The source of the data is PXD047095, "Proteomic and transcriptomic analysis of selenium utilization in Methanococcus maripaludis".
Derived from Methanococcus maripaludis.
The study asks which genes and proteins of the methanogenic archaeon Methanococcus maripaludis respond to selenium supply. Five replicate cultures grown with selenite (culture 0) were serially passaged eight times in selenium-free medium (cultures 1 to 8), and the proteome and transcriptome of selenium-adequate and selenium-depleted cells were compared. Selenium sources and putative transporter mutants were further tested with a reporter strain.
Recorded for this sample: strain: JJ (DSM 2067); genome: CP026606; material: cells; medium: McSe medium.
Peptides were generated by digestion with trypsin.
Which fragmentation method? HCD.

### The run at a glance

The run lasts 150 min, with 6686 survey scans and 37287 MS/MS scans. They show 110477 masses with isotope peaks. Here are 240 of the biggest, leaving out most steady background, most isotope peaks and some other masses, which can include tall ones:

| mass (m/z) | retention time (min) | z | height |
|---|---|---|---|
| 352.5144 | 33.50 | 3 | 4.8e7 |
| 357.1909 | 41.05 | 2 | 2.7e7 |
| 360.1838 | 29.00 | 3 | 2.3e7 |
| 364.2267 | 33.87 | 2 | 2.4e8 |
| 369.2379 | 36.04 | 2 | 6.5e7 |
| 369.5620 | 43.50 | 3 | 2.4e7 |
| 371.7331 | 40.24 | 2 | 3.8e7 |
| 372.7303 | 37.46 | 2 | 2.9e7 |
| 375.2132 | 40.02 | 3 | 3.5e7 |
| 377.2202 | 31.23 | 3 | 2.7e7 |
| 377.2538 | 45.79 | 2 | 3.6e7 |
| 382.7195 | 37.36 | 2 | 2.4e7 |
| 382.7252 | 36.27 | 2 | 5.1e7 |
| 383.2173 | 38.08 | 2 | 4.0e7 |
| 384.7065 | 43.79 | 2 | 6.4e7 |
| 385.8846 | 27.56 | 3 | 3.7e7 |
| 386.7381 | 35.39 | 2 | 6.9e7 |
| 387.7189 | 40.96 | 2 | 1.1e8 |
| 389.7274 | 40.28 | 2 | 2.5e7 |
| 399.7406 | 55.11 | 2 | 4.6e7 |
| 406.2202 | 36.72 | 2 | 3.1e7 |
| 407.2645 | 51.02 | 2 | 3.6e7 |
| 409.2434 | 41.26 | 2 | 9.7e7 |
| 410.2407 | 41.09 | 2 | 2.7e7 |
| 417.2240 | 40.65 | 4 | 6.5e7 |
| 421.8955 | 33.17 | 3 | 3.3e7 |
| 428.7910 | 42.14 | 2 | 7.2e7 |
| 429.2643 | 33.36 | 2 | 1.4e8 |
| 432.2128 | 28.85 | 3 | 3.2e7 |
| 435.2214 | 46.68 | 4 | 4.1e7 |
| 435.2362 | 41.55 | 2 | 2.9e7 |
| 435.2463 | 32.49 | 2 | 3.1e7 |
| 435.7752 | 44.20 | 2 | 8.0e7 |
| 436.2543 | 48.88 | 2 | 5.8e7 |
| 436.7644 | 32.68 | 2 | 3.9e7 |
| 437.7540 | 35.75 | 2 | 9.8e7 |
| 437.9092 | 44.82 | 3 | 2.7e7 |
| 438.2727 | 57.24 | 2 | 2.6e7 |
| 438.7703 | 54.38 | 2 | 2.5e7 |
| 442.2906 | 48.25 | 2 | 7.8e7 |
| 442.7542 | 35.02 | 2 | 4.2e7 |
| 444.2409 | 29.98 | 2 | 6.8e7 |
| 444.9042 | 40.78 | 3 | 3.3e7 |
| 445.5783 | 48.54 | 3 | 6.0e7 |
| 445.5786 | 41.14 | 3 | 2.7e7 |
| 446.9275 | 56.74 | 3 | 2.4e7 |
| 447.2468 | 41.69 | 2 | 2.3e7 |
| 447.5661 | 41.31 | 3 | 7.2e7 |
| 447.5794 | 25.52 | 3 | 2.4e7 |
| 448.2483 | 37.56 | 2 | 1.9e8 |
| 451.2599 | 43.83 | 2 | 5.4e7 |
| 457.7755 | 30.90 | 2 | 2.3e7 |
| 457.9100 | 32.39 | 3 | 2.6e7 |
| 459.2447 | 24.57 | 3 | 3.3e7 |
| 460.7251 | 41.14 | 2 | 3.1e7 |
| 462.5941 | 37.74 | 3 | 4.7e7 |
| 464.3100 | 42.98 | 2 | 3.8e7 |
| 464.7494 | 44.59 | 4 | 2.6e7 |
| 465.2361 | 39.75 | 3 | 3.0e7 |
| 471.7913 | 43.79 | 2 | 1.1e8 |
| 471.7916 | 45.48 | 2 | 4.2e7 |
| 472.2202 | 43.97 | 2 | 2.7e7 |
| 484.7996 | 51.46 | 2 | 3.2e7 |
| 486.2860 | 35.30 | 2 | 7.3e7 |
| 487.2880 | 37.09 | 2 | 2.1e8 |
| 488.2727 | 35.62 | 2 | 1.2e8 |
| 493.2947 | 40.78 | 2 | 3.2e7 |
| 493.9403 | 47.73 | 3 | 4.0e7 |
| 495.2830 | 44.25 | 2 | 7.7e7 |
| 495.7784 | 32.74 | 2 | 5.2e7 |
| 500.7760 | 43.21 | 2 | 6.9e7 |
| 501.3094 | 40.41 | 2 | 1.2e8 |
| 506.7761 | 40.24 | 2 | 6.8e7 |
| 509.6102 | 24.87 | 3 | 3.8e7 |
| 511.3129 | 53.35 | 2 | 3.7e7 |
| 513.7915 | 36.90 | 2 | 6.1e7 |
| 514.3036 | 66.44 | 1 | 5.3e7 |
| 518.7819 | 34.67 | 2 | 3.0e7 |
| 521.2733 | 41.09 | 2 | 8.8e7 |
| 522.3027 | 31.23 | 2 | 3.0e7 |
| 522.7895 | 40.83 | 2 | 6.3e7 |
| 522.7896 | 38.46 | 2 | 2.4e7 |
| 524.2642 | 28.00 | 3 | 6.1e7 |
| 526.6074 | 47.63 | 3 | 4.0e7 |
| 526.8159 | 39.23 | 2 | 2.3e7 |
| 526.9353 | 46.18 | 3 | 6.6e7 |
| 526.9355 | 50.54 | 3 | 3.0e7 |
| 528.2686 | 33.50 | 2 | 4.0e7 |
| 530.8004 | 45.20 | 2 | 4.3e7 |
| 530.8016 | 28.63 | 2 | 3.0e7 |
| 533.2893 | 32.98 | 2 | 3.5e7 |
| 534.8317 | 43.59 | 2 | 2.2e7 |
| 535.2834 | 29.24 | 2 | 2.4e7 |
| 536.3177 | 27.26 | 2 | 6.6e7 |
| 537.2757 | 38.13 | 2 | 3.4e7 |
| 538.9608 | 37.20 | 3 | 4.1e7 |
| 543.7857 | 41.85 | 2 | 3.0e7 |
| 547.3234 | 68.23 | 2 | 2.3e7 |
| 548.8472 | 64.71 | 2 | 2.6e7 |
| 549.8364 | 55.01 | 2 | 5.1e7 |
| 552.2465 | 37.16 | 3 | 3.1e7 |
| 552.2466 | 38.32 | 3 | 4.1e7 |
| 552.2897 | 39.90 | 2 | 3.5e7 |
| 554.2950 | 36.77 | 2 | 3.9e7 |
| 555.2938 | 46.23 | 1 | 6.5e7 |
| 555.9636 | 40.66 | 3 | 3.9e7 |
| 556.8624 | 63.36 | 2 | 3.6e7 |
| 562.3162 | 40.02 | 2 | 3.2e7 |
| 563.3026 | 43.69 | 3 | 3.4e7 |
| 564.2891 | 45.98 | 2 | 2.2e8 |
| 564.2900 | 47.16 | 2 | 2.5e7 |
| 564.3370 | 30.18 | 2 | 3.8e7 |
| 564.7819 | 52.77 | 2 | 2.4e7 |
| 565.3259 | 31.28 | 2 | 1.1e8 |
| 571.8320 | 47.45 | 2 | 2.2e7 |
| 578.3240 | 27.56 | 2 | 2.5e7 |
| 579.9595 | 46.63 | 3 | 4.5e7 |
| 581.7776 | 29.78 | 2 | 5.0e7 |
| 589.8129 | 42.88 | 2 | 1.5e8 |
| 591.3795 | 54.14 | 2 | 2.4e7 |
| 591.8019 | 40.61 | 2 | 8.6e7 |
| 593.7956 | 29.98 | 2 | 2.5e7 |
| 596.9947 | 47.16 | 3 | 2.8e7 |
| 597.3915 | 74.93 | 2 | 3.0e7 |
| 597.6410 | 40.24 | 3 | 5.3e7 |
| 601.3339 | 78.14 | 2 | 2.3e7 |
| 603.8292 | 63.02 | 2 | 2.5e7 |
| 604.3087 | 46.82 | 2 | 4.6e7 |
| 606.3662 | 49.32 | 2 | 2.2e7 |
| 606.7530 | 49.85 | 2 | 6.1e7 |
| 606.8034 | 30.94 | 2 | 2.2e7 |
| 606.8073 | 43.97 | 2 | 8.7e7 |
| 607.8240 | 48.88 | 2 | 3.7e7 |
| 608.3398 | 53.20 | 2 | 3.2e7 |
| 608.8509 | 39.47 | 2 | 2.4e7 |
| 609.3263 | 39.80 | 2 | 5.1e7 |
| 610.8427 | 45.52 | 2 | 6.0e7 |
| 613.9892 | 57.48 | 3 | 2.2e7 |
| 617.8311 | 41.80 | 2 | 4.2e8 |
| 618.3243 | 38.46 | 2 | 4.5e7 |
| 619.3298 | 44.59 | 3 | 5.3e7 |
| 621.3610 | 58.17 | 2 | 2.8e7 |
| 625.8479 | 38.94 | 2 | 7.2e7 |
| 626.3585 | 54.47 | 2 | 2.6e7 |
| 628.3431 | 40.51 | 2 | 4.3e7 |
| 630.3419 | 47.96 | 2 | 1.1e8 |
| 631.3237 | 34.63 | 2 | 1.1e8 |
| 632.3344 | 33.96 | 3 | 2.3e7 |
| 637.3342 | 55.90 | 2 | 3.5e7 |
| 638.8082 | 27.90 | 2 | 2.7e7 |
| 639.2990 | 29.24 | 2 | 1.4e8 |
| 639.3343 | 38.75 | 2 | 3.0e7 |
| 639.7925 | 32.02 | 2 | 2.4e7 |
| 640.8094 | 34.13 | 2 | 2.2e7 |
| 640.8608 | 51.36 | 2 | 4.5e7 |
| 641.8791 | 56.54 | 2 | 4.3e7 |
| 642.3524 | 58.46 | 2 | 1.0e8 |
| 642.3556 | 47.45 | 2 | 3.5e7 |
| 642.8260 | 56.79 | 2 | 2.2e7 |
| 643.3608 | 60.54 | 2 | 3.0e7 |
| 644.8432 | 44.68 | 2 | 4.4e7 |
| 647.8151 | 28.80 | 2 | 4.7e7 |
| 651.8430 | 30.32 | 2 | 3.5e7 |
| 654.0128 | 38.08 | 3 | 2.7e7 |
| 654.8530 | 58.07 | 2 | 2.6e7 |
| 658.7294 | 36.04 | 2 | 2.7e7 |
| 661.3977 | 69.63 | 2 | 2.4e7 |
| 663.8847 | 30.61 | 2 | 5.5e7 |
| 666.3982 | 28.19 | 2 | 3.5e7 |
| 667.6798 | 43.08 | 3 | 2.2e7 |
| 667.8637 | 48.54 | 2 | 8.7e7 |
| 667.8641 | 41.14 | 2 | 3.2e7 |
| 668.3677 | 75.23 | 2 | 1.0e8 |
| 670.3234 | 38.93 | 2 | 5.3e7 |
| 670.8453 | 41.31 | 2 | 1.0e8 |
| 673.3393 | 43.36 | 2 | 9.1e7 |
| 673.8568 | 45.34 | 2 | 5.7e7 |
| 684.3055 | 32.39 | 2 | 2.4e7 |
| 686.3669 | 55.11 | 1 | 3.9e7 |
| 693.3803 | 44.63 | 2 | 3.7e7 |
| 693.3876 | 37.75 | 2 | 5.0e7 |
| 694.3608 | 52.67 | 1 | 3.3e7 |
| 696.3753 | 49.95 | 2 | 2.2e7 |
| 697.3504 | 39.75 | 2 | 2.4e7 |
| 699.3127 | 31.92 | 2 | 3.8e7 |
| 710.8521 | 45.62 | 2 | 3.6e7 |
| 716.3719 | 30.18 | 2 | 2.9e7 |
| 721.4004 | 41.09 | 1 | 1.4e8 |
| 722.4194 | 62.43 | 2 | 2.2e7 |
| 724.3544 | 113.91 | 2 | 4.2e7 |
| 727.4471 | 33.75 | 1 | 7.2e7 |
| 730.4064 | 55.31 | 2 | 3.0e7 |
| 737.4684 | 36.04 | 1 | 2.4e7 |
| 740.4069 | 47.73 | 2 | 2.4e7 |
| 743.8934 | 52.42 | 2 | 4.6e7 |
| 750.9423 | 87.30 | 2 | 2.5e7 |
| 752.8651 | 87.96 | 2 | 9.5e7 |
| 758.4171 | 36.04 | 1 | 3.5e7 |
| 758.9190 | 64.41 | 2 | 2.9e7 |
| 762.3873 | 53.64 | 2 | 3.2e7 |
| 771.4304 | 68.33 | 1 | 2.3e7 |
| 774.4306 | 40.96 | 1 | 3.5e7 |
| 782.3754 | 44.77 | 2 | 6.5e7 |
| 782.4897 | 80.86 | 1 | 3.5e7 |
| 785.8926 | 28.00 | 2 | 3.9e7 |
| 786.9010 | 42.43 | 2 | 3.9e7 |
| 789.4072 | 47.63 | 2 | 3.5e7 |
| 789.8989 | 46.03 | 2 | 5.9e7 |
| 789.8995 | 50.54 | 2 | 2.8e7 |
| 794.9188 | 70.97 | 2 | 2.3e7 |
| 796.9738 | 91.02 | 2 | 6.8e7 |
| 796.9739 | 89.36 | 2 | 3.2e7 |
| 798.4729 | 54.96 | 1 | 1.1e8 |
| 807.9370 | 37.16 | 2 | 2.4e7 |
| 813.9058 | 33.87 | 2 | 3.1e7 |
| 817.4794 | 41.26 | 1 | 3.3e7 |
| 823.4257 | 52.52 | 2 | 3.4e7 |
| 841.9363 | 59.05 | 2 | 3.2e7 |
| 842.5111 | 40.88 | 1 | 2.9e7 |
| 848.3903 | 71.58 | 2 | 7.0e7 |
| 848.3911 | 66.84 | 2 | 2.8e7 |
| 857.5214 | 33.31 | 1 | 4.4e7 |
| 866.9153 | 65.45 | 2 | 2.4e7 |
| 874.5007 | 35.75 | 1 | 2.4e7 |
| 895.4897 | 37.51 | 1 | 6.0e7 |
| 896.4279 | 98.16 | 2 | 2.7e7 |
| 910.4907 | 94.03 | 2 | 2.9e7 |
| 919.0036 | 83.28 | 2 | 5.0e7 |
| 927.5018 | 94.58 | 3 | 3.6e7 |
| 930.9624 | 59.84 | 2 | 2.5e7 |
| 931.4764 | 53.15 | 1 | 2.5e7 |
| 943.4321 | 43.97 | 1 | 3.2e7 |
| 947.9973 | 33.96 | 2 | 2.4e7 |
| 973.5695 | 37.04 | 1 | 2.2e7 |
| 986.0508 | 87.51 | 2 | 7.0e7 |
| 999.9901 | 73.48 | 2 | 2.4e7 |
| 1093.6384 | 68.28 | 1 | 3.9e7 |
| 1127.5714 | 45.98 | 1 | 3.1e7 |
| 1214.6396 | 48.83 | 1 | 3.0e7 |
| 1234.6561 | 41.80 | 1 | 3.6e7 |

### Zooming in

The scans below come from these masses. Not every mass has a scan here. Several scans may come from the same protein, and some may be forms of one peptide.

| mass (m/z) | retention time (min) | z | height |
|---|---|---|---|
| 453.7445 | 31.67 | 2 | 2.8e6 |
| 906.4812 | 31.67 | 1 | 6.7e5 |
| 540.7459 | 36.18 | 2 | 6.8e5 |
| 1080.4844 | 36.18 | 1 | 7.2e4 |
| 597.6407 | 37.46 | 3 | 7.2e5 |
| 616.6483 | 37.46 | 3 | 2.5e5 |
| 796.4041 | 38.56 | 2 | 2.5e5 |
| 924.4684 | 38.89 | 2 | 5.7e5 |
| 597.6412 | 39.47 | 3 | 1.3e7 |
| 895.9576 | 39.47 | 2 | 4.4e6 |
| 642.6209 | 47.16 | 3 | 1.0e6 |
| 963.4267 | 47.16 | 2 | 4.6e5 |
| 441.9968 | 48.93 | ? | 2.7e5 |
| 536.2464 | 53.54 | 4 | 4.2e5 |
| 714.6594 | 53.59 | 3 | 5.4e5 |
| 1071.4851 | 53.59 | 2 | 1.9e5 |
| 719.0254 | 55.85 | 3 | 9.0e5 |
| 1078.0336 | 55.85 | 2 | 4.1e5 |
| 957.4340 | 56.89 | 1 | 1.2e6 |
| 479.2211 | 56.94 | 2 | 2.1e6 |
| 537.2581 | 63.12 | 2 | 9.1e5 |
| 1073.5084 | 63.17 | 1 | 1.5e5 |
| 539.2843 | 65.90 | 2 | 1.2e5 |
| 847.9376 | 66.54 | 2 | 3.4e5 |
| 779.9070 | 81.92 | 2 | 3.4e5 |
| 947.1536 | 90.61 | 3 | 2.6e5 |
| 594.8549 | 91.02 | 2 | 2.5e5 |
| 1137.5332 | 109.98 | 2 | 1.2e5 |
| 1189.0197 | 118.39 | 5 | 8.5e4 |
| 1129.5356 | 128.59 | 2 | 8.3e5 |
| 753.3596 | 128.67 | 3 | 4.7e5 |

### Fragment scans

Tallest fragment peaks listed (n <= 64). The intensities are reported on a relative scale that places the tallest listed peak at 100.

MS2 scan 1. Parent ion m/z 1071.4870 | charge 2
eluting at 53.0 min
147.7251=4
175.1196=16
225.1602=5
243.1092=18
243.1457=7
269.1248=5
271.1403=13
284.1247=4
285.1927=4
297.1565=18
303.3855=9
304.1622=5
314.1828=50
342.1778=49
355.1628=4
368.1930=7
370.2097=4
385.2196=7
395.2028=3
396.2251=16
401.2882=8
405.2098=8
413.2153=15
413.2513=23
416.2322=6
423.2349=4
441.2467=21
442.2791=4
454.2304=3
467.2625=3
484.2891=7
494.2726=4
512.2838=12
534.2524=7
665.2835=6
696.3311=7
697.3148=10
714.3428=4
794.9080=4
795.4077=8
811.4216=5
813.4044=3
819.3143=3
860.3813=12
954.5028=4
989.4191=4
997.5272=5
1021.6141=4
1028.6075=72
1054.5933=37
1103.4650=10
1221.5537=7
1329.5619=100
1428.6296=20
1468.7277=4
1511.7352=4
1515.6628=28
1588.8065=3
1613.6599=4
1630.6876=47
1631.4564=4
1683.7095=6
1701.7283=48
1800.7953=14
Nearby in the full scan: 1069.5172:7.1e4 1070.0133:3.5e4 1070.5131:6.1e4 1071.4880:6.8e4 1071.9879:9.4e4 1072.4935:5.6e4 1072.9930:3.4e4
Peaks accounted for:
- 175.1196: y1
- 243.1092: b4
- 271.1403: internal GGGV
- 304.1622: y2
- 314.1828: a5
- 342.1778: b5
- 405.2098: y3
- 413.2513: a6
- 423.2349: b6-H2O
- 441.2467: b6
- 484.2891: a7
- 494.2726: b7-H2O
- 512.2838: b7
- 534.2524: y4
- 665.2835: y10²⁺
- 696.3311: b9-H2O
- 697.3148: y5
- 714.3428: b9
- 795.4077: b10-H2O
- 813.4044: b10
- 860.3813: y6
- 989.4191: y7
- 1103.4650: y8
- 1329.5619: y10
- 1428.6296: y11
- 1515.6628: y12
- 1613.6599: y13-NH3
- 1630.6876: y13
- 1683.7095: y14-H2O
- 1701.7283: y14
- 1800.7953: y15
Peptide call: AGGGVVADSVPENEYYETER
Confidence: 99%
Protein: Anthranilate synthase component 1 (trpE, A0A2L1CD11)

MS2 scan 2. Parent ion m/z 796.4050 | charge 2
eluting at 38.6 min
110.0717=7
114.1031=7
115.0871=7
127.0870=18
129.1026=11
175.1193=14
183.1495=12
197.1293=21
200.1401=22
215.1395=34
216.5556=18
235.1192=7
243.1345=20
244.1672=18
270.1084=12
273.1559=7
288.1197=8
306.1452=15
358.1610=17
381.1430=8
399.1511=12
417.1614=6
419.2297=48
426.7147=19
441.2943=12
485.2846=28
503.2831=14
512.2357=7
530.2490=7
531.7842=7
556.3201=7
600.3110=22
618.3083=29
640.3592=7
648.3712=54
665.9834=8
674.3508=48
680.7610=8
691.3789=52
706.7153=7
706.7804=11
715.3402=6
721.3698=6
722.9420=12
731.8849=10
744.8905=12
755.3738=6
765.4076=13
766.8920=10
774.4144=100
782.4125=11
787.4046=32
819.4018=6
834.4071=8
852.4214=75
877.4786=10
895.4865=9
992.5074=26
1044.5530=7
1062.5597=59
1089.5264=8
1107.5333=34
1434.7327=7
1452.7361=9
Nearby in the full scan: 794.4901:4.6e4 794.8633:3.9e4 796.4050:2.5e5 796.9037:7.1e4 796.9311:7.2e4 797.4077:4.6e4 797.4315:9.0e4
Peaks accounted for:
- 110.0717: immonium H
- 129.1026: y1-H2O
- 215.1395: a2
- 243.1345: b2
- 244.1672: y2
- 270.1084: internal DAT-H2O
- 288.1197: internal DAT
- 358.1610: b3
- 417.1614: internal EDAT
- 426.7147: y8²⁺
- 503.2831: y5
- 512.2357: b5-H2O
- 530.2490: b5
- 531.7842: y10²⁺
- 618.3083: y6
- 755.3738: y7
- 787.4046: prec-H2O²⁺
- 834.4071: y8-H2O
- 852.4214: y8
- 1044.5530: y10-H2O
- 1062.5597: y10
- 1089.5264: b10
Peptide call: IEDATPIPHDGTTPK
Confidence: 99%
Protein: Small ribosomal subunit protein uS11 (rps11, Q6LXM9)

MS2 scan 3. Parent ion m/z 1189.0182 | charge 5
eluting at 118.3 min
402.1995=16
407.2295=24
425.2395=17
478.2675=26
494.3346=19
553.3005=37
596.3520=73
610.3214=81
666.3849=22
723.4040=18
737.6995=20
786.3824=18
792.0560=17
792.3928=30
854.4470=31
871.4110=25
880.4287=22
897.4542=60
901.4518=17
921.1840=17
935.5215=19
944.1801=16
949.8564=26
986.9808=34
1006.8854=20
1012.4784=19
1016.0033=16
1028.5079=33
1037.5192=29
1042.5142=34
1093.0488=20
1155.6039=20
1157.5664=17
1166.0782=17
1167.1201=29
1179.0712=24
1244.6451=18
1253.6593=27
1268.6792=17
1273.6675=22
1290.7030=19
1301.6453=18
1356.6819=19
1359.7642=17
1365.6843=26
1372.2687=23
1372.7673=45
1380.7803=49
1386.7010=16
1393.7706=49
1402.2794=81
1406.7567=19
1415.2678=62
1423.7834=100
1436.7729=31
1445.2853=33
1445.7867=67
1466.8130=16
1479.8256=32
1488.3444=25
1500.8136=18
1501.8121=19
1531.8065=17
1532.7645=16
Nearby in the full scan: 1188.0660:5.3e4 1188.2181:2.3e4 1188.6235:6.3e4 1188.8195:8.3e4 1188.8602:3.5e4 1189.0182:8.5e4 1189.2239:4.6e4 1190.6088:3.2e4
Peaks accounted for: no assignments
Peptide call: no reliable match

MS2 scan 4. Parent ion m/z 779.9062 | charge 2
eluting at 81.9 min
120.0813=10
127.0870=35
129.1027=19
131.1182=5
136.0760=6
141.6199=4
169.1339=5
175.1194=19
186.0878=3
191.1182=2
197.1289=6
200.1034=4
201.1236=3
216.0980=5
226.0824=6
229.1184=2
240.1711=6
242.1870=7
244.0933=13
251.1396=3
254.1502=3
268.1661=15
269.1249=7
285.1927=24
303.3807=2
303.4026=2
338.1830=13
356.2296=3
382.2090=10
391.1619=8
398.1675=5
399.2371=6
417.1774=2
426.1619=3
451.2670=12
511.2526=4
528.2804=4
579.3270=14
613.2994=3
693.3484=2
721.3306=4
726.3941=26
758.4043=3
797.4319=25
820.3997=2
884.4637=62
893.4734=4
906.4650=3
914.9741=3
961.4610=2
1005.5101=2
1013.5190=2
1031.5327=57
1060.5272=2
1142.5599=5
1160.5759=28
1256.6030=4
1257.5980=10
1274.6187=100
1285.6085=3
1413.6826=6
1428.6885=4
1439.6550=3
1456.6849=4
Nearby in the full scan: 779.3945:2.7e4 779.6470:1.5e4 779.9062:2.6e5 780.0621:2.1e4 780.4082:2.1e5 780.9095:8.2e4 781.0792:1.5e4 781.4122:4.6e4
Peaks accounted for:
- 120.0813: immonium F
- 136.0760: immonium Y
- 175.1194: y1
- 216.0980: internal NE-CO
- 226.0824: internal NE-H2O
- 244.0933: internal NE
- 268.1661: b2-NH3
- 285.1927: b2
- 338.1830: y2
- 382.2090: b3-NH3
- 391.1619: internal NEF
- 399.2371: b3
- 451.2670: y3
- 511.2526: b4-NH3
- 528.2804: b4
- 579.3270: y4
- 726.3941: y5
- 797.4319: y6
- 884.4637: y7
- 1013.5190: y8-H2O
- 1031.5327: y8
- 1142.5599: y9-H2O
- 1160.5759: y9
- 1256.6030: y10-H2O
- 1257.5980: y10-NH3
- 1274.6187: y10
- 1428.6885: y11-NH3
Peptide call: LK(carb)NEFSAFQLYR
Confidence: 90%
Protein: Anthranilate synthase component 1 (trpE, A0A2L1CD11)

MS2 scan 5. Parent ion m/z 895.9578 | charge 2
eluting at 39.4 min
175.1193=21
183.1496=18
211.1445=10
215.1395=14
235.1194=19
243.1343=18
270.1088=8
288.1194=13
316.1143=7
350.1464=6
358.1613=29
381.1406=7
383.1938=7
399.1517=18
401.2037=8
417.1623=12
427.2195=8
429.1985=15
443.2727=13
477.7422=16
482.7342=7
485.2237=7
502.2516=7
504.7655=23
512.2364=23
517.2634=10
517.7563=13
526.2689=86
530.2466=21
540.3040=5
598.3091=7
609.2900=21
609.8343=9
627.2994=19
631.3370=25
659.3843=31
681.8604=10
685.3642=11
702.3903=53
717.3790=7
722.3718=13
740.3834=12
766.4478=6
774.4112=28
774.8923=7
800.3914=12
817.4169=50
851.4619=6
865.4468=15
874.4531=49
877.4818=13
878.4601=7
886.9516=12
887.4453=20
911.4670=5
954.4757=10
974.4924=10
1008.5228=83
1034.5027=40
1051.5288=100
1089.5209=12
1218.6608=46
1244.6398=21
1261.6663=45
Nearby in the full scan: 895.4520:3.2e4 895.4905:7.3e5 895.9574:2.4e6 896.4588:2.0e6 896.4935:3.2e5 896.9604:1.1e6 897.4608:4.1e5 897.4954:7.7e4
Compared with scan 2, this peptide measures about 199.11 Da heavier. Recurring here: that scan's b2, b3, b5 and b10. Shifted by that mass: scan 2's y2 to 443.2727 (y3 here), y5 to 702.3903 (y6 here), y6 to 817.4169 (y7 here), y7 to 954.4757 (y8 here), y8 to 1051.5288 (y9 here).
Peaks accounted for:
- 175.1193: y1
- 183.1496: internal PI-CO
- 211.1445: internal PI
- 215.1395: a2
- 235.1194: internal PH
- 243.1343: b2
- 270.1088: internal DAT-H2O
- 288.1194: internal DAT
- 316.1143: internal EDA
- 350.1464: internal PHD
- 358.1613: b3
- 401.2037: a4
- 417.1623: internal EDAT
- 429.1985: b4
- 443.2727: y3
- 477.7422: y8²⁺
- 502.2516: a5
- 512.2364: b5-H2O
- 517.2634: y9-H2O²⁺
- 517.7563: y9-NH3²⁺
- 526.2689: y9²⁺
- 530.2466: b5
- 609.2900: b6-H2O
- 627.2994: b6
- 631.3370: y11²⁺
- 681.8604: y12²⁺
- 685.3642: y6-NH3
- 702.3903: y6
- 717.3790: y13²⁺
- 722.3718: b7-H2O
- 740.3834: b7
- 774.8923: y14²⁺
- 800.3914: y7-NH3
- 817.4169: y7
- 886.9516: prec-H2O²⁺
- 887.4453: prec-NH3²⁺
- 954.4757: y8
- 974.4924: b9
- 1034.5027: y9-NH3
- 1051.5288: y9
- 1089.5209: b10
- 1244.6398: y11-NH3
- 1261.6663: y11
Peptide call: IEDATPIPHDGTTPK(carb)R
Confidence: 90%
Protein: Small ribosomal subunit protein uS11 (rps11, Q6LXM9)

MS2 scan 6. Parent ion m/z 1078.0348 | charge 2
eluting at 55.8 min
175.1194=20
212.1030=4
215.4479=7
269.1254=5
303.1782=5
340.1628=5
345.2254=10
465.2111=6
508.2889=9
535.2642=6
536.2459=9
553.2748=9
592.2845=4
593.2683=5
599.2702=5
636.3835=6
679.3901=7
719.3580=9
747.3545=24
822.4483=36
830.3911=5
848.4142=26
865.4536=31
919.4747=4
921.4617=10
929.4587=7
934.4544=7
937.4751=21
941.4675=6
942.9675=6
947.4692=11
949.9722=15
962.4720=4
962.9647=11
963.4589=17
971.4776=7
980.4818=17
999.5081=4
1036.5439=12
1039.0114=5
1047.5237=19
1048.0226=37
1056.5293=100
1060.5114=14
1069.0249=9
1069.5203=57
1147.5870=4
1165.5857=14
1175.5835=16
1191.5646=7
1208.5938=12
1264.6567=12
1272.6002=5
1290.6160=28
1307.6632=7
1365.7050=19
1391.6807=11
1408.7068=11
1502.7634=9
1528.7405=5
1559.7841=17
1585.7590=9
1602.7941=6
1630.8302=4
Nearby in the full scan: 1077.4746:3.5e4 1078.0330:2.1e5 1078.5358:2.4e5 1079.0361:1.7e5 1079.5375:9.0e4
Peaks accounted for:
- 175.1194: y1
- 212.1030: internal PN
- 269.1254: internal GPN
- 340.1628: internal GPNA
- 345.2254: y3
- 465.2111: b6-NH3
- 508.2889: y4
- 535.2642: b7-H2O
- 536.2459: b7-NH3
- 553.2748: b7
- 592.2845: b8-H2O
- 593.2683: b8-NH3
- 679.3901: y5
- 719.3580: a9
- 747.3545: b9
- 830.3911: b10-H2O
- 865.4536: y7
- 919.4747: a11
- 929.4587: b11-H2O
- 934.4544: y17-NH3²⁺
- 942.9675: y17²⁺
- 947.4692: b11
- 962.4720: y8-H2O
- 962.9647: y18-NH3²⁺
- 963.4589: y8-NH3
- 971.4776: y18²⁺
- 980.4818: y8
- 1069.0249: prec-H2O²⁺
- 1069.5203: prec-NH3²⁺
- 1147.5870: a13
- 1175.5835: b13
- 1191.5646: y10-NH3
- 1208.5938: y10
- 1272.6002: b14-H2O
- 1290.6160: b14
- 1307.6632: y11
- 1391.6807: y12-NH3
- 1408.7068: y12
- 1528.7405: y13-NH3
- 1585.7590: y14-NH3
- 1602.7941: y14
Peptide call: GGVGPNAGHTVEVDGEK(carb)YGIR
Confidence: 90%
Protein: Adenylosuccinate synthetase (purA, A0A8T3VXK4)

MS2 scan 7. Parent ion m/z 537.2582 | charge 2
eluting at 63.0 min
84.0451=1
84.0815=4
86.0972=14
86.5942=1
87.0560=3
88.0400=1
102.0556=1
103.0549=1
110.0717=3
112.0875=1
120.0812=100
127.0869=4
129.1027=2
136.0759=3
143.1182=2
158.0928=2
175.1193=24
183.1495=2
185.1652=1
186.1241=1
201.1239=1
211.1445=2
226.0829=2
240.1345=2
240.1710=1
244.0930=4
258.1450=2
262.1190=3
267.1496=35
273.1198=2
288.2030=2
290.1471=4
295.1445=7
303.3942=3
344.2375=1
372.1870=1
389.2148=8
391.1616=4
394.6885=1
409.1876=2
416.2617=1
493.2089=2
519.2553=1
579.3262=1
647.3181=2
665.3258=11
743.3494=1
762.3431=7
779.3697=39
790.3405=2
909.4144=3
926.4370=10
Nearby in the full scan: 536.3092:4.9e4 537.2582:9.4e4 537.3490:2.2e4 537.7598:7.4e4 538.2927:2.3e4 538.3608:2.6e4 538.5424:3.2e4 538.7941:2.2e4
Peaks accounted for:
- 84.0451: immonium E-H2O
- 87.0560: immonium N
- 88.0400: immonium D
- 102.0556: immonium E
- 112.0875: immonium R-NH3
- 120.0812: immonium F
- 158.0928: y1-NH3
- 175.1193: y1
- 226.0829: internal NE-H2O
- 244.0930: internal NE
- 262.1190: internal FN
- 267.1496: a2
- 273.1198: y2-NH3
- 290.1471: y2
- 295.1445: b2
- 372.1870: y3-NH3
- 389.2148: y3
- 391.1616: internal FNE
- 409.1876: b3
- 519.2553: y4-NH3
- 647.3181: y5-H2O
- 665.3258: y5
- 762.3431: y6-NH3
- 779.3697: y6
- 909.4144: y7-NH3
- 926.4370: y7
Peptide call: FFNEFVDR
Confidence: 99%
Protein: Putative tRNA/rRNA methyltransferase (MMJJ_07250, A0A2L1CB65)

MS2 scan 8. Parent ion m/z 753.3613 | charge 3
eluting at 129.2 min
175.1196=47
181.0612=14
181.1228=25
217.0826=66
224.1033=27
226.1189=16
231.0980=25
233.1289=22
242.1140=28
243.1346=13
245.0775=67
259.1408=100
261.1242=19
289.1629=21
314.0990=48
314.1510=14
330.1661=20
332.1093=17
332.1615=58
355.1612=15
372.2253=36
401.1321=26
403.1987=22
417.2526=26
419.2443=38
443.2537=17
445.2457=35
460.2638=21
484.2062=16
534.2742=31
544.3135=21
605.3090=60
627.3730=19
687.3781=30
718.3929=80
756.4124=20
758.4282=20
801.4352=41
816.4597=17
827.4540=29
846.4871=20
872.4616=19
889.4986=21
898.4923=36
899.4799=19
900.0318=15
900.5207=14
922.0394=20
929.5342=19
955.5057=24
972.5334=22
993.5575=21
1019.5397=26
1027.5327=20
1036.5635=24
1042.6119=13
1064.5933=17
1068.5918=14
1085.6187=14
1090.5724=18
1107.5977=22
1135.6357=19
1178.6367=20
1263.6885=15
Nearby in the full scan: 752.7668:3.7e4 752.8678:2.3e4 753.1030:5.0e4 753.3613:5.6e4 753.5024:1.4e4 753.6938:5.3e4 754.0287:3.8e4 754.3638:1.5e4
Peaks accounted for:
- 175.1196: y1
- 217.0826: a2
- 245.0775: b2
- 314.0990: b3-H2O
- 332.1093: b3
- 332.1615: internal PYA
- 401.1321: b4-H2O
- 403.1987: internal PYAA
- 419.2443: y3
- 534.2742: y4
- 605.3090: y5
- 718.3929: y6
- 872.4616: y7-NH3
- 889.4986: y7
- 1019.5397: y8-NH3
- 1036.5635: y8
- 1090.5724: y9-NH3
- 1107.5977: y9
- 1178.6367: y10
Peptide call: DESSPYAAMQAAFK(carb)IADLMR
Confidence: 85%
Next best: other (15%)
Protein: Small ribosomal subunit protein uS11 (rps11, Q6LXM9)

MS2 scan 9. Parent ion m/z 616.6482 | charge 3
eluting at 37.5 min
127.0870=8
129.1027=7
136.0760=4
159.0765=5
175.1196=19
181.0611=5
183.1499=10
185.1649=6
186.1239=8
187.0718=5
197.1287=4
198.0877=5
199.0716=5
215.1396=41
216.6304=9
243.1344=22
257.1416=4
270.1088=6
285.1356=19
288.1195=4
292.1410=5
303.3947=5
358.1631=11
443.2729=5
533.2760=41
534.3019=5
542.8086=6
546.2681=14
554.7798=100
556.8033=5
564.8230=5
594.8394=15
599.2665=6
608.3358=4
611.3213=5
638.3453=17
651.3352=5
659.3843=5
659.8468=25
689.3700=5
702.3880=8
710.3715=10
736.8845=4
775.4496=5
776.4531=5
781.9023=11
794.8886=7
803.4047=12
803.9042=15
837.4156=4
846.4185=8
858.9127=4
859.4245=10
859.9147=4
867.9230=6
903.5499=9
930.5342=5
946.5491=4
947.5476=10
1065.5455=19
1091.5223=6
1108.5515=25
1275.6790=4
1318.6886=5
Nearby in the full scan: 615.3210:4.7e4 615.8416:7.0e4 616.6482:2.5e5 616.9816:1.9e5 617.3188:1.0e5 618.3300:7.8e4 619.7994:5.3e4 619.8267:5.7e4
Compared with scan 5, this peptide measures about 57.02 Da heavier. Recurring here: that scan's b2, b3 and y1. Shifted by that mass, divided by the ion's charge: scan 5's y9 to 1108.5515, y9²⁺ to 554.7798, y11 to 1318.6886, y11²⁺ to 659.8468, y12²⁺ to 710.3715.
Peaks accounted for:
- 159.0765: internal GT
- 175.1196: y1
- 187.0718: internal DA
- 215.1396: a2
- 243.1344: b2
- 270.1088: internal DAT-H2O
- 288.1195: internal DAT
- 358.1631: b3
- 546.2681: y9-NH3²⁺
- 554.7798: y9²⁺
- 611.3213: y10²⁺
- 651.3352: y11-NH3²⁺
- 659.8468: y11²⁺
- 702.3880: y5
- 710.3715: y12²⁺
- 736.8845: y13-H2O²⁺
- 794.8886: y14-NH3²⁺
- 803.4047: y14²⁺
- 803.9042: y14²⁺ 13C
- 837.4156: b15²⁺
- 858.9127: y15-H2O²⁺
- 859.4245: y15-NH3²⁺
- 867.9230: y15²⁺
- 1091.5223: y9-NH3
- 1108.5515: y9
- 1318.6886: y11
Peptide call: IEDATPIPHDGTTPK(succ)R
Confidence: 55%
Next best: other (45%)
Protein: Small ribosomal subunit protein uS11 (rps11, Q6LXM9), if the peptide is right

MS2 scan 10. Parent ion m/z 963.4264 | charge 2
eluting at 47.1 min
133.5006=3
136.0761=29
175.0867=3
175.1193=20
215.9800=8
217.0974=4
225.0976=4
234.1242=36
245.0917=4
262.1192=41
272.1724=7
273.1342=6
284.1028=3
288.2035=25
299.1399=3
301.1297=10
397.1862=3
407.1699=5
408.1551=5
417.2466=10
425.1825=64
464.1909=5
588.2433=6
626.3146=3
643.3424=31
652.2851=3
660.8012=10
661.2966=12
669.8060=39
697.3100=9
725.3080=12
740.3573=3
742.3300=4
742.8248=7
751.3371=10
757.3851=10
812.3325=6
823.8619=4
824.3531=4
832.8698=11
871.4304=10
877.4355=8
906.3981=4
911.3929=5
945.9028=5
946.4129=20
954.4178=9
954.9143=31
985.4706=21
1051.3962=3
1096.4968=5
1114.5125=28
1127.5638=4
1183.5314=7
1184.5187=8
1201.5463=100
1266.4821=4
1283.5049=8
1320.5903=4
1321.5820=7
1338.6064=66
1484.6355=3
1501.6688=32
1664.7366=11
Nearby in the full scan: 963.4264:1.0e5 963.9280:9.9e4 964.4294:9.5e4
Peaks accounted for:
- 136.0761: immonium Y
- 175.1193: y1
- 225.0976: internal HS
- 234.1242: a2
- 245.0917: b2-NH3
- 262.1192: b2
- 273.1342: internal YH-CO
- 288.2035: y2
- 301.1297: internal YH
- 397.1862: a3
- 407.1699: b3-H2O
- 408.1551: b3-NH3
- 417.2466: y3
- 425.1825: b3
- 464.1909: internal YYH
- 588.2433: b4
- 626.3146: y5-NH3
- 643.3424: y5
- 660.8012: y11-H2O²⁺
- 661.2966: y11-NH3²⁺
- 669.8060: y11²⁺
- 697.3100: a5
- 725.3080: b5
- 740.3573: y6-NH3
- 742.3300: y12-H2O²⁺
- 742.8248: y12-NH3²⁺
- 751.3371: y12²⁺
- 757.3851: y6
- 812.3325: b6
- 823.8619: y13-H2O²⁺
- 824.3531: y13-NH3²⁺
- 832.8698: y13²⁺
- 871.4304: y7
- 906.3981: y14²⁺
- 954.4178: prec-H2O²⁺
- 954.9143: prec-NH3²⁺
- 985.4706: y8
- 1096.4968: y9-H2O
- 1114.5125: y9
- 1183.5314: y10-H2O
- 1184.5187: y10-NH3
- 1201.5463: y10
- 1266.4821: b10-NH3
- 1283.5049: b10
- 1320.5903: y11-H2O
- 1321.5820: y11-NH3
- 1338.6064: y11
- 1484.6355: y12-NH3
- 1501.6688: y12
- 1664.7366: y13
Peptide call: NFYYHSENNNPEELR
Confidence: 99%
Protein: Anthranilate synthase component 1 (trpE, A0A2L1CD11)

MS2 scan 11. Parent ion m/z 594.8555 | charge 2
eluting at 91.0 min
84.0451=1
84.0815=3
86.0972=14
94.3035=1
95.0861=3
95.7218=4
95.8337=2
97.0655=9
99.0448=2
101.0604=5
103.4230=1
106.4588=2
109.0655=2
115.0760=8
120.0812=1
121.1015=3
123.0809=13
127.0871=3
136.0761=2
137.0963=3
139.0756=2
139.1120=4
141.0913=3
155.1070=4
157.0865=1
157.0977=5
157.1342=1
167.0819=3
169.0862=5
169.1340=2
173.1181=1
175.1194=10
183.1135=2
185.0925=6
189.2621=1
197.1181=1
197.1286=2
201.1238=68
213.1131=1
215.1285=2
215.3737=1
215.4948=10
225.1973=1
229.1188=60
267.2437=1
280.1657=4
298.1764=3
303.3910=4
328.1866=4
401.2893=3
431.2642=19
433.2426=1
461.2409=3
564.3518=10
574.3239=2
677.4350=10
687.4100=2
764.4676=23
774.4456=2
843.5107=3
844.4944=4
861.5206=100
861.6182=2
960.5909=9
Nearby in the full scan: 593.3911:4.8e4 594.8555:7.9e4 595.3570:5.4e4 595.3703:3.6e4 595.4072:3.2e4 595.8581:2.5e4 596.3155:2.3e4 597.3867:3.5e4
Peaks accounted for:
- 86.0972: immonium L/I
- 136.0761: immonium Y
- 157.0977: internal PS-CO
- 167.0819: internal PS-H2O
- 169.1340: internal VP-CO
- 175.1194: y1
- 185.0925: internal PS
- 197.1286: internal VP
- 201.1238: a2
- 229.1188: b2
- 280.1657: internal PSL-H2O
- 298.1764: internal PSL
- 328.1866: b3
- 401.2893: y3
- 431.2642: y7²⁺
- 461.2409: internal PSLY
- 564.3518: y4
- 574.3239: internal PSLYL
- 677.4350: y5
- 687.4100: internal PSLYLL
- 764.4676: y6
- 843.5107: y7-H2O
- 844.4944: y7-NH3
- 861.5206: y7
- 960.5909: y8
Peptide call: DIVPSLYLLR
Confidence: 99%
Protein: Cobyric acid synthase (HNP85_001463, A0A8T4CNY1)

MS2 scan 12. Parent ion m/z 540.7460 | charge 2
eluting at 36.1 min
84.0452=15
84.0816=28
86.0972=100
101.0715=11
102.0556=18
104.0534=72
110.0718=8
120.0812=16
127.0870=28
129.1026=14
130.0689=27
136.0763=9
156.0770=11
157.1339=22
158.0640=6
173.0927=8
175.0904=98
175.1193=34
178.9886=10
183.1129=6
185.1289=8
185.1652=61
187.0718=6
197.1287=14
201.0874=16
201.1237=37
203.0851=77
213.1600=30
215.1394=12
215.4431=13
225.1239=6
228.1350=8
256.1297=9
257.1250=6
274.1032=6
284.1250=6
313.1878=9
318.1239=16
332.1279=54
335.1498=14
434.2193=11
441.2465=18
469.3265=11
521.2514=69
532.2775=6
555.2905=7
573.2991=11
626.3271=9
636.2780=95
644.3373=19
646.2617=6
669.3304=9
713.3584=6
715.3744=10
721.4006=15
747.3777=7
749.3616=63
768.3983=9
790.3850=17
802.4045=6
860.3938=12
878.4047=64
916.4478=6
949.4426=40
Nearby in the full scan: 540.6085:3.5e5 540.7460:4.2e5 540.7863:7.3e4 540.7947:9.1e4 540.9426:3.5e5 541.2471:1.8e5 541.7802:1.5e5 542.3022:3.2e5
Peaks accounted for:
- 84.0452: immonium E-H2O
- 86.0972: immonium L/I
- 102.0556: immonium E
- 104.0534: immonium M
- 173.0927: internal AE-CO
- 175.0904: a2
- 175.1193: y1
- 201.0874: internal AE
- 203.0851: b2
- 318.1239: y2-NH3
- 332.1279: b3
- 335.1498: y2
- 434.2193: y3
- 521.2514: y4
- 636.2780: y5
- 749.3616: y6
- 860.3938: y7-H2O
- 878.4047: y7
- 949.4426: y8
Peptide call: MAEIDSVC(cam)R
Confidence: 99%
Protein: Anthranilate synthase component 1 (trpE, A0A2L1CD11)

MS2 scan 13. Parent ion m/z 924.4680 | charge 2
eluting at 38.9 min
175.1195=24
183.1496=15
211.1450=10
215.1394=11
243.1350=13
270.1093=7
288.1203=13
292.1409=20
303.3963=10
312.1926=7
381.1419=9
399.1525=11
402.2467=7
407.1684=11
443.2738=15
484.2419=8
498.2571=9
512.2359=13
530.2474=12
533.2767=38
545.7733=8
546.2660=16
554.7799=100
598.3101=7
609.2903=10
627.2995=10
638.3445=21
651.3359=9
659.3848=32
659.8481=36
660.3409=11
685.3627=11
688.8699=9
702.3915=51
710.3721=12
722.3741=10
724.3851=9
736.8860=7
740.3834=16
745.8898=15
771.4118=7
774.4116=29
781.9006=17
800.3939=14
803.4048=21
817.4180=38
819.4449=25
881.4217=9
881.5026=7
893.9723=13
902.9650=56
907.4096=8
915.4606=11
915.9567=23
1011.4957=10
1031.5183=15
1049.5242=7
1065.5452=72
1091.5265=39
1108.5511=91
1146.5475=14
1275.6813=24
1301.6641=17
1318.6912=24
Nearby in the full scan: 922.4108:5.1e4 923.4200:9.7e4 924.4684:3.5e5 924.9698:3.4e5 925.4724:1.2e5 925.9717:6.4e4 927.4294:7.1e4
Peaks accounted for: no assignments
Peptide call: unknown

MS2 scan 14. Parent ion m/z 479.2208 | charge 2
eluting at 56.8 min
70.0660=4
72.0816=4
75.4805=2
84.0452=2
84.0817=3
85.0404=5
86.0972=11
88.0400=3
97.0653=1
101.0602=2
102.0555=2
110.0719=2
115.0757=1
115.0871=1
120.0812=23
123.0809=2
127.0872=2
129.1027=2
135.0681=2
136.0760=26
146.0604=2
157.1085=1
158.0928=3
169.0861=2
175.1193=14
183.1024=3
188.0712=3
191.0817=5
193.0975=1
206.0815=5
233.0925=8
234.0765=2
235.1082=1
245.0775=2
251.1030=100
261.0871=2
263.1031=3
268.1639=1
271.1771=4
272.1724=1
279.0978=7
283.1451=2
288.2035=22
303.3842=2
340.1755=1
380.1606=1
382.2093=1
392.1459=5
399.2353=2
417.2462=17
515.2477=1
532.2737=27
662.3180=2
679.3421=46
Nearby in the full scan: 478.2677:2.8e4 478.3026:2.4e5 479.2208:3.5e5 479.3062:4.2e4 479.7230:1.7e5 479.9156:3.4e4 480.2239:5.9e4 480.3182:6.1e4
Peaks accounted for:
- 84.0452: immonium E-H2O
- 86.0972: immonium L/I
- 88.0400: a1
- 102.0555: immonium E
- 120.0812: immonium F
- 136.0760: immonium Y
- 157.1085: y1-H2O
- 158.0928: y1-NH3
- 175.1193: y1
- 235.1082: internal FD-CO
- 245.0775: internal DE
- 251.1030: a2
- 261.0871: b2-H2O
- 263.1031: internal FD
- 271.1771: y2-NH3
- 279.0978: b2
- 288.2035: y2
- 340.1755: y5²⁺
- 392.1459: internal FDE
- 399.2353: y3-H2O
- 417.2462: y3
- 515.2477: y4-NH3
- 532.2737: y4
- 662.3180: y5-NH3
- 679.3421: y5
Peptide call: DYFDEIR
Confidence: 99%
Protein: Pyruvate carboxylase subunit B (HNP85_001783, A0A7J9NLX8)

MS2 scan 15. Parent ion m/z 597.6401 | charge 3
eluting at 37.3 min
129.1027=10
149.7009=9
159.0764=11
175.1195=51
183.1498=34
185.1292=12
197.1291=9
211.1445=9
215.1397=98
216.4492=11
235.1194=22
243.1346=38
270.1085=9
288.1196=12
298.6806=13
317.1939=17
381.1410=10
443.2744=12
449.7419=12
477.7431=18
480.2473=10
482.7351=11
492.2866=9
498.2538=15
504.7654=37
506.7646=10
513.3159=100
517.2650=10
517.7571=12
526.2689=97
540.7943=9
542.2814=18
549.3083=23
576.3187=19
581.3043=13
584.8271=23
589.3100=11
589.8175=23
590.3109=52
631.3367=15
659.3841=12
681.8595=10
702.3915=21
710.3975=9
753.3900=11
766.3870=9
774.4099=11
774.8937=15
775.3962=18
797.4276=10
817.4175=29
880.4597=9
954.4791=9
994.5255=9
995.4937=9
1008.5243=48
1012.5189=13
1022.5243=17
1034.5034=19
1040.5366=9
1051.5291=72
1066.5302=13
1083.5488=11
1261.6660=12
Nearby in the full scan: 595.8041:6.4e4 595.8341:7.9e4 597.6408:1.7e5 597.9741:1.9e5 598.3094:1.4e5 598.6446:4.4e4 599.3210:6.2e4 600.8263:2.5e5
Same neutral mass as scan 5, in a different charge state, but 2 min earlier. The peaks in common include that scan's y8, y8²⁺, y9, y9²⁺, y11, y11²⁺, y12²⁺ and y14²⁺.
Peaks accounted for:
- 159.0764: internal GT
- 175.1195: y1
- 183.1498: internal PI-CO
- 211.1445: internal PI
- 215.1397: a2
- 235.1194: internal PH
- 243.1346: b2
- 270.1085: internal DAT-H2O
- 288.1196: internal DAT
- 443.2744: y3
- 477.7431: y8²⁺
- 517.2650: y9-H2O²⁺
- 517.7571: y9-NH3²⁺
- 526.2689: y9²⁺
- 631.3367: y11²⁺
- 681.8595: y12²⁺
- 702.3915: y6
- 766.3870: y14-NH3²⁺
- 774.8937: y14²⁺
- 775.3962: y14²⁺ 13C
- 817.4175: y7
- 954.4791: y8
- 1034.5034: y9-NH3
- 1051.5291: y9
- 1261.6660: y11
Peptide call: IEDATPIPHDGTTPK(carb)R
Confidence: 80%
Next best: other (20%)
Protein: Small ribosomal subunit protein uS11 (rps11, Q6LXM9), if the peptide is right

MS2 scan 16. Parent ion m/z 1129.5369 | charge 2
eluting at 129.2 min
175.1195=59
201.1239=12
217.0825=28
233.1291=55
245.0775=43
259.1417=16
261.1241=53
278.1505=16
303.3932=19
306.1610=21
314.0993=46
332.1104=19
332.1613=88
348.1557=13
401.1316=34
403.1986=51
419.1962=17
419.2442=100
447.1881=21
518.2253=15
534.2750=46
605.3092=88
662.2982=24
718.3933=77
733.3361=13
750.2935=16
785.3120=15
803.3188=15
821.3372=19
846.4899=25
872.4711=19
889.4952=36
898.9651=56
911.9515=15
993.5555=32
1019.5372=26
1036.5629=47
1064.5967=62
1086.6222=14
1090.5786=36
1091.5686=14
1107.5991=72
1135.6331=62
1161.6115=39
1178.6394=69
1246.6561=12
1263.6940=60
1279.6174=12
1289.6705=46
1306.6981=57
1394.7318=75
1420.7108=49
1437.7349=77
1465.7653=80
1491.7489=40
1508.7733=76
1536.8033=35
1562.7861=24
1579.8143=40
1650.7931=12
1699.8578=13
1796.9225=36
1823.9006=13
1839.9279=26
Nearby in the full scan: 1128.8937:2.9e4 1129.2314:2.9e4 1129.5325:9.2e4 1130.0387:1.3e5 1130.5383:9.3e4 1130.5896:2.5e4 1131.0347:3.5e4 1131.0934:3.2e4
The same neutral mass as scan 8, at another charge and at about the same time. The peaks in common include scan 8's y3, y4, y5, y6, y7, y8, y9 and y10.
Peaks accounted for:
- 175.1195: y1
- 217.0825: a2
- 233.1291: internal PY-CO
- 245.0775: b2
- 261.1241: internal PY
- 306.1610: y2
- 314.0993: b3-H2O
- 332.1104: b3
- 332.1613: internal PYA
- 348.1557: internal SPY
- 401.1316: b4-H2O
- 403.1986: internal PYAA
- 419.1962: internal SPYA
- 419.2442: y3
- 534.2750: y4
- 605.3092: y5
- 662.2982: internal PYAAMQ
- 718.3933: y6
- 750.2935: b7
- 803.3188: b8-H2O
- 821.3372: b8
- 872.4711: y7-NH3
- 889.4952: y7
- 911.9515: y16-NH3²⁺
- 1019.5372: y8-NH3
- 1036.5629: y8
- 1090.5786: y9-NH3
- 1107.5991: y9
- 1161.6115: y10-NH3
- 1178.6394: y10
- 1289.6705: y11-NH3
- 1306.6981: y11
- 1420.7108: y12-NH3
- 1437.7349: y12
- 1491.7489: y13-NH3
- 1508.7733: y13
- 1562.7861: y14-NH3
- 1579.8143: y14
- 1839.9279: y16
Peptide call: DESSPYAAMQAAFK(carb)IADLMR
Confidence: 90%
Protein: Small ribosomal subunit protein uS11 (rps11, Q6LXM9)

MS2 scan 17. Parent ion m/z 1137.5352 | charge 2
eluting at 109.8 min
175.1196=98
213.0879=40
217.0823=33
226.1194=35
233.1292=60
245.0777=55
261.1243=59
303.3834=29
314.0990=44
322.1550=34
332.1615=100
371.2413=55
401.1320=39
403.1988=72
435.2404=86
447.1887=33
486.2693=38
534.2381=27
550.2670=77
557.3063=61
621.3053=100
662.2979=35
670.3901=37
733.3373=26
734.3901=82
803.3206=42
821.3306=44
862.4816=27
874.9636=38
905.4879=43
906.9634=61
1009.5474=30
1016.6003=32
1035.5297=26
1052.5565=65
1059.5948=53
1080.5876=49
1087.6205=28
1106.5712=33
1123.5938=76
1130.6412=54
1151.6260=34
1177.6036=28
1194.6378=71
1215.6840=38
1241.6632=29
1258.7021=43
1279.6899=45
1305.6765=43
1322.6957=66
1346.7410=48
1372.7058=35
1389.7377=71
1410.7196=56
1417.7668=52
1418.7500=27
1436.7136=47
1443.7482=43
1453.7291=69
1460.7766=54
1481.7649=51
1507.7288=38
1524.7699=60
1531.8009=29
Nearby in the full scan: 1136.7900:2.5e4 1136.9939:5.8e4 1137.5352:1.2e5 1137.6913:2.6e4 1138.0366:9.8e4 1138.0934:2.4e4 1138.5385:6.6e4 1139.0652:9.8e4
Relative to scan 8, this peptide measures about 15.99 Da heavier. Shared peaks include that scan's b2 and y1. Shifted by that mass: scan 8's y3 to 435.2404, y4 to 550.2670, y5 to 621.3053, y6 to 734.3901, y7 to 905.4879.
Peaks accounted for:
- 175.1196: y1
- 217.0823: a2
- 233.1292: internal PY-CO
- 245.0777: b2
- 261.1243: internal PY
- 314.0990: b3-H2O
- 322.1550: y2
- 332.1615: internal PYA
- 371.2413: y3-CH4SO
- 401.1320: b4-H2O
- 403.1988: internal PYAA
- 435.2404: y3
- 447.1887: internal ADLM(ox)
- 486.2693: y4-CH4SO
- 534.2381: internal PYAAM
- 550.2670: y4
- 557.3063: y5-CH4SO
- 621.3053: y5
- 662.2979: internal PYAAMQ
- 670.3901: y6-CH4SO
- 734.3901: y6
- 803.3206: b8-H2O
- 821.3306: b8
- 905.4879: y7
- 1035.5297: y8-NH3
- 1052.5565: y8
- 1059.5948: y9-CH4SO
- 1106.5712: y9-NH3
- 1123.5938: y9
- 1130.6412: y10-CH4SO
- 1177.6036: y10-NH3
- 1194.6378: y10
- 1258.7021: y11-CH4SO
- 1305.6765: y11-NH3
- 1322.6957: y11
- 1389.7377: y12-CH4SO
- 1436.7136: y12-NH3
- 1453.7291: y12
- 1460.7766: y13-CH4SO
- 1507.7288: y13-NH3
- 1524.7699: y13
- 1531.8009: y14-CH4SO
Peptide call: DESSPYAAMQAAFK(carb)IADLM(ox)R
Confidence: 90%
Protein: Small ribosomal subunit protein uS11 (rps11, Q6LXM9)

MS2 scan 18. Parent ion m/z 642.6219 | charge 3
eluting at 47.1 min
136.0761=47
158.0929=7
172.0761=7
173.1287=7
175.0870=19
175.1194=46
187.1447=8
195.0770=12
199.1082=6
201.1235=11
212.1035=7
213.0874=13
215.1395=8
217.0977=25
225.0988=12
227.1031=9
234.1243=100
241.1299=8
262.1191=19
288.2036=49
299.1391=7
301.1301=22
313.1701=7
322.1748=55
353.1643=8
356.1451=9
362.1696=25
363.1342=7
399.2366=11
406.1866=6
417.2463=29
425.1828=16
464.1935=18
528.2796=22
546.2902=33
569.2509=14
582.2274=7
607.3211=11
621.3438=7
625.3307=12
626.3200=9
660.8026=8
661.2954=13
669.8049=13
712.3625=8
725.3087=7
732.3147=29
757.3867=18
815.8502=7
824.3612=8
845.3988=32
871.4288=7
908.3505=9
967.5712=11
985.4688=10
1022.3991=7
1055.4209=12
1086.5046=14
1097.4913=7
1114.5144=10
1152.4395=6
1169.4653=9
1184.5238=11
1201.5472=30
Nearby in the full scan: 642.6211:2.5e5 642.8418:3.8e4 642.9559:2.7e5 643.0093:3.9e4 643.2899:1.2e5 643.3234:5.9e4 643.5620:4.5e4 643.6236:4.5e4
Same neutral mass as scan 10, in a different charge state and at about the same time. Shared peaks include scan 10's y2, y3, y6, y7, y8, y9, y10 and y11²⁺.
Peaks accounted for:
- 136.0761: immonium Y
- 158.0929: y1-NH3
- 175.1194: y1
- 199.1082: internal PE-CO
- 212.1035: internal NP
- 225.0988: internal HS
- 227.1031: internal PE
- 234.1243: a2
- 262.1191: b2
- 288.2036: y2
- 301.1301: internal YH
- 313.1701: y5-H2O²⁺
- 322.1748: y5²⁺
- 356.1451: internal PEE
- 399.2366: y3-H2O
- 417.2463: y3
- 425.1828: b3
- 464.1935: internal YYH
- 528.2796: y4-H2O
- 546.2902: y4
- 625.3307: y5-H2O
- 626.3200: y5-NH3
- 660.8026: y11-H2O²⁺
- 661.2954: y11-NH3²⁺
- 669.8049: y11²⁺
- 725.3087: b5
- 757.3867: y6
- 824.3612: y13-NH3²⁺
- 871.4288: y7
- 985.4688: y8
- 1055.4209: b8
- 1097.4913: y9-NH3
- 1114.5144: y9
- 1152.4395: b9-NH3
- 1169.4653: b9
- 1184.5238: y10-NH3
- 1201.5472: y10
Peptide call: NFYYHSENNNPEELR
Confidence: 99%
Protein: Anthranilate synthase component 1 (trpE, A0A2L1CD11)

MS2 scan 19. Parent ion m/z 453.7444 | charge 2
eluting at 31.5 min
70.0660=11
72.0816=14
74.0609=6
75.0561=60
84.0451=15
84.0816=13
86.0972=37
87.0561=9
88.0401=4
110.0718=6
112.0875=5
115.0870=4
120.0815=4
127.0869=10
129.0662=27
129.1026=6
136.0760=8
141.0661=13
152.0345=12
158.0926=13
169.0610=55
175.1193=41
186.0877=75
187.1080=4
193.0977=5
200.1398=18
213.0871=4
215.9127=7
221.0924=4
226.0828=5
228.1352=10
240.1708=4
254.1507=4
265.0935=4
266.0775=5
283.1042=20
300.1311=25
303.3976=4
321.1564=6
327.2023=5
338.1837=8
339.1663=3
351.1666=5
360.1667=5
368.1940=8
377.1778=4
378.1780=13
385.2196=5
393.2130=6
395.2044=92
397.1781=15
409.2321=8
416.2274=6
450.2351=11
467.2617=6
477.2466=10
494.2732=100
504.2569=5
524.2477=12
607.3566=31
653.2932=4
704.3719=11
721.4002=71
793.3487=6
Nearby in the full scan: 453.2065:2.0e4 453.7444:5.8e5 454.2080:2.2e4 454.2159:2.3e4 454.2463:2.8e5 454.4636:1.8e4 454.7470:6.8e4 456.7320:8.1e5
Peaks accounted for:
- 72.0816: immonium V
- 84.0451: immonium Q-NH3
- 86.0972: immonium L/I
- 87.0561: immonium N
- 112.0875: immonium R-NH3
- 136.0760: immonium Y
- 158.0926: a2
- 169.0610: b2-NH3
- 175.1193: y1
- 186.0877: b2
- 193.0977: internal GY-CO
- 200.1398: internal NL-CO
- 221.0924: internal GY
- 228.1352: internal NL
- 283.1042: b3-NH3
- 300.1311: b3
- 321.1564: y2-NH3
- 327.2023: internal NLV
- 338.1837: y2
- 378.1780: y3-NH3
- 395.2044: y3
- 477.2466: y4-NH3
- 494.2732: y4
- 607.3566: y5
- 704.3719: y6-NH3
- 721.4002: y6
Peptide call: GQNLVGYR
Confidence: 99%
Protein: Pyruvate carboxylase subunit B (HNP85_001783, A0A7J9NLX8)

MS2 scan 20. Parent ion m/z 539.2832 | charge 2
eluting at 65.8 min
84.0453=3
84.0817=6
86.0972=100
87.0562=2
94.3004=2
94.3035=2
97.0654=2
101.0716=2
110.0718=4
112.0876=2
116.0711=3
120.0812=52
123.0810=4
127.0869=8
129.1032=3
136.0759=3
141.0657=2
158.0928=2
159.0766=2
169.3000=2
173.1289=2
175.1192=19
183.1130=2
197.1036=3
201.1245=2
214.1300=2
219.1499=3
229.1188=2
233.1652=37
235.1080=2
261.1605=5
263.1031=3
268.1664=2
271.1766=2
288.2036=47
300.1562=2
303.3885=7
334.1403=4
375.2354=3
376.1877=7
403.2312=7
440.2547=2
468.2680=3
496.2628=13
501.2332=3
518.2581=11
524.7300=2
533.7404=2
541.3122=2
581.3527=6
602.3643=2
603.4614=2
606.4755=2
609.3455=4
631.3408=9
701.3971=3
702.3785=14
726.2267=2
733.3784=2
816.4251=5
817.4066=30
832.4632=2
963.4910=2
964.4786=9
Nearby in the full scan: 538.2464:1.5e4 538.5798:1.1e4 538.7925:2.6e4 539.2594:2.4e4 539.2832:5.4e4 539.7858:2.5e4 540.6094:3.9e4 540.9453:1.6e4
Peaks accounted for:
- 86.0972: immonium L/I
- 112.0876: immonium R-NH3
- 120.0812: immonium F
- 158.0928: y1-NH3
- 175.1192: y1
- 201.1245: internal LN(deam)-CO
- 229.1188: internal LN(deam)
- 233.1652: a2
- 235.1080: internal FD-CO
- 261.1605: b2
- 263.1031: internal FD
- 271.1766: y2-NH3
- 288.2036: y2
- 300.1562: internal DAL
- 334.1403: internal FDA
- 376.1877: b3
- 403.2312: y3
- 501.2332: y4-NH3
- 518.2581: y4
- 631.3408: y5
- 702.3785: y6
- 817.4066: y7
- 964.4786: y8
Peptide call: IFDALN(deam)DIR
Confidence: 99%
Protein: Pyruvate carboxylase subunit B (HNP85_001783, A0A7J9NLX8)

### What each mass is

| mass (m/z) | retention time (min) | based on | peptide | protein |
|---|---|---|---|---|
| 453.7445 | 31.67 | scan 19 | GQNLVGYR | Pyruvate carboxylase subunit B (A0A7J9NLX8) |
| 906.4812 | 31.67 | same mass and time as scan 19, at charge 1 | GQNLVGYR | Pyruvate carboxylase subunit B (A0A7J9NLX8) |
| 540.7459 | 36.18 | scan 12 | MAEIDSVC(cam)R | trpE |
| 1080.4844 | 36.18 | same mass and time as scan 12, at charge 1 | MAEIDSVC(cam)R | trpE |
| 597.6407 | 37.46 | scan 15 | IEDATPIPHDGTTPK(carb)R (uncertain) | rps11, if the peptide is right |
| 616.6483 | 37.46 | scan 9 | IEDATPIPHDGTTPK(succ)R (uncertain) | rps11, if the peptide is right |
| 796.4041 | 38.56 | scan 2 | IEDATPIPHDGTTPK | rps11 |
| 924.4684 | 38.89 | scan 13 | unlabelled | - |
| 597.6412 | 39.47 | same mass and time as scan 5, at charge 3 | IEDATPIPHDGTTPK(carb)R | rps11 |
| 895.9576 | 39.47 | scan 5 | IEDATPIPHDGTTPK(carb)R | rps11 |
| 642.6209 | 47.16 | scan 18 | NFYYHSENNNPEELR | trpE |
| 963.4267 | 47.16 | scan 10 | NFYYHSENNNPEELR | trpE |
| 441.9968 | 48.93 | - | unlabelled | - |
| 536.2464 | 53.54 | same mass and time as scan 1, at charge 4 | AGGGVVADSVPENEYYETER | trpE |
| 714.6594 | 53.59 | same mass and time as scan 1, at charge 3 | AGGGVVADSVPENEYYETER | trpE |
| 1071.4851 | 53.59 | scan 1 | AGGGVVADSVPENEYYETER | trpE |
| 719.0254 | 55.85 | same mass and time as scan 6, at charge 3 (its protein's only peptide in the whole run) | GGVGPNAGHTVEVDGEK(carb)YGIR | purA (rests on one peptide) |
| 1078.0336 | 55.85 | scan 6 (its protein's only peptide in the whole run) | GGVGPNAGHTVEVDGEK(carb)YGIR | purA (rests on one peptide) |
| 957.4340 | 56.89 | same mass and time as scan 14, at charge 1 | DYFDEIR | Pyruvate carboxylase subunit B (A0A7J9NLX8) |
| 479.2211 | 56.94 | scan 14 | DYFDEIR | Pyruvate carboxylase subunit B (A0A7J9NLX8) |
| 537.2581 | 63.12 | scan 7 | FFNEFVDR | Putative tRNA/rRNA methyltransferase (A0A2L1CB65) |
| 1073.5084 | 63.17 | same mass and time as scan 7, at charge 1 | FFNEFVDR | Putative tRNA/rRNA methyltransferase (A0A2L1CB65) |
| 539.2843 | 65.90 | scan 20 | IFDALN(deam)DIR | Pyruvate carboxylase subunit B (A0A7J9NLX8) |
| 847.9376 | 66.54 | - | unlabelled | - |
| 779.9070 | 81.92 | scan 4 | LK(carb)NEFSAFQLYR | trpE |
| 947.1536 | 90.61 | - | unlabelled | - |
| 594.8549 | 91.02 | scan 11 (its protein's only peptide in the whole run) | DIVPSLYLLR | Cobyric acid synthase (A0A8T4CNY1) (rests on one peptide) |
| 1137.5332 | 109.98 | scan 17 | DESSPYAAMQAAFK(carb)IADLM(ox)R | rps11 |
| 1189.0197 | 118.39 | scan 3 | unlabelled | - |
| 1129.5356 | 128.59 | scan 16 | DESSPYAAMQAAFK(carb)IADLMR | rps11 |
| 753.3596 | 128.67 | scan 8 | DESSPYAAMQAAFK(carb)IADLMR | rps11 |

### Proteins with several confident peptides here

- Scans 1, 4, 10, 12 and 18: 4 peptides of Anthranilate synthase component 1 (trpE, A0A2L1CD11). These scans cover residues 127-141, 201-212, 391-399 and 402-421 of its 439 residues.
- Scans 2, 5, 8, 16 and 17: 3 peptides of Small ribosomal subunit protein uS11 (rps11, Q6LXM9). These scans cover residues 44-63 and 106-121 of its 124 residues. Scans 9 and 15 may belong here too.
- Scans 14, 19 and 20: 3 peptides of Pyruvate carboxylase subunit B (HNP85_001783, A0A7J9NLX8). These scans cover residues 82-89, 113-121 and 266-272 of its 569 residues.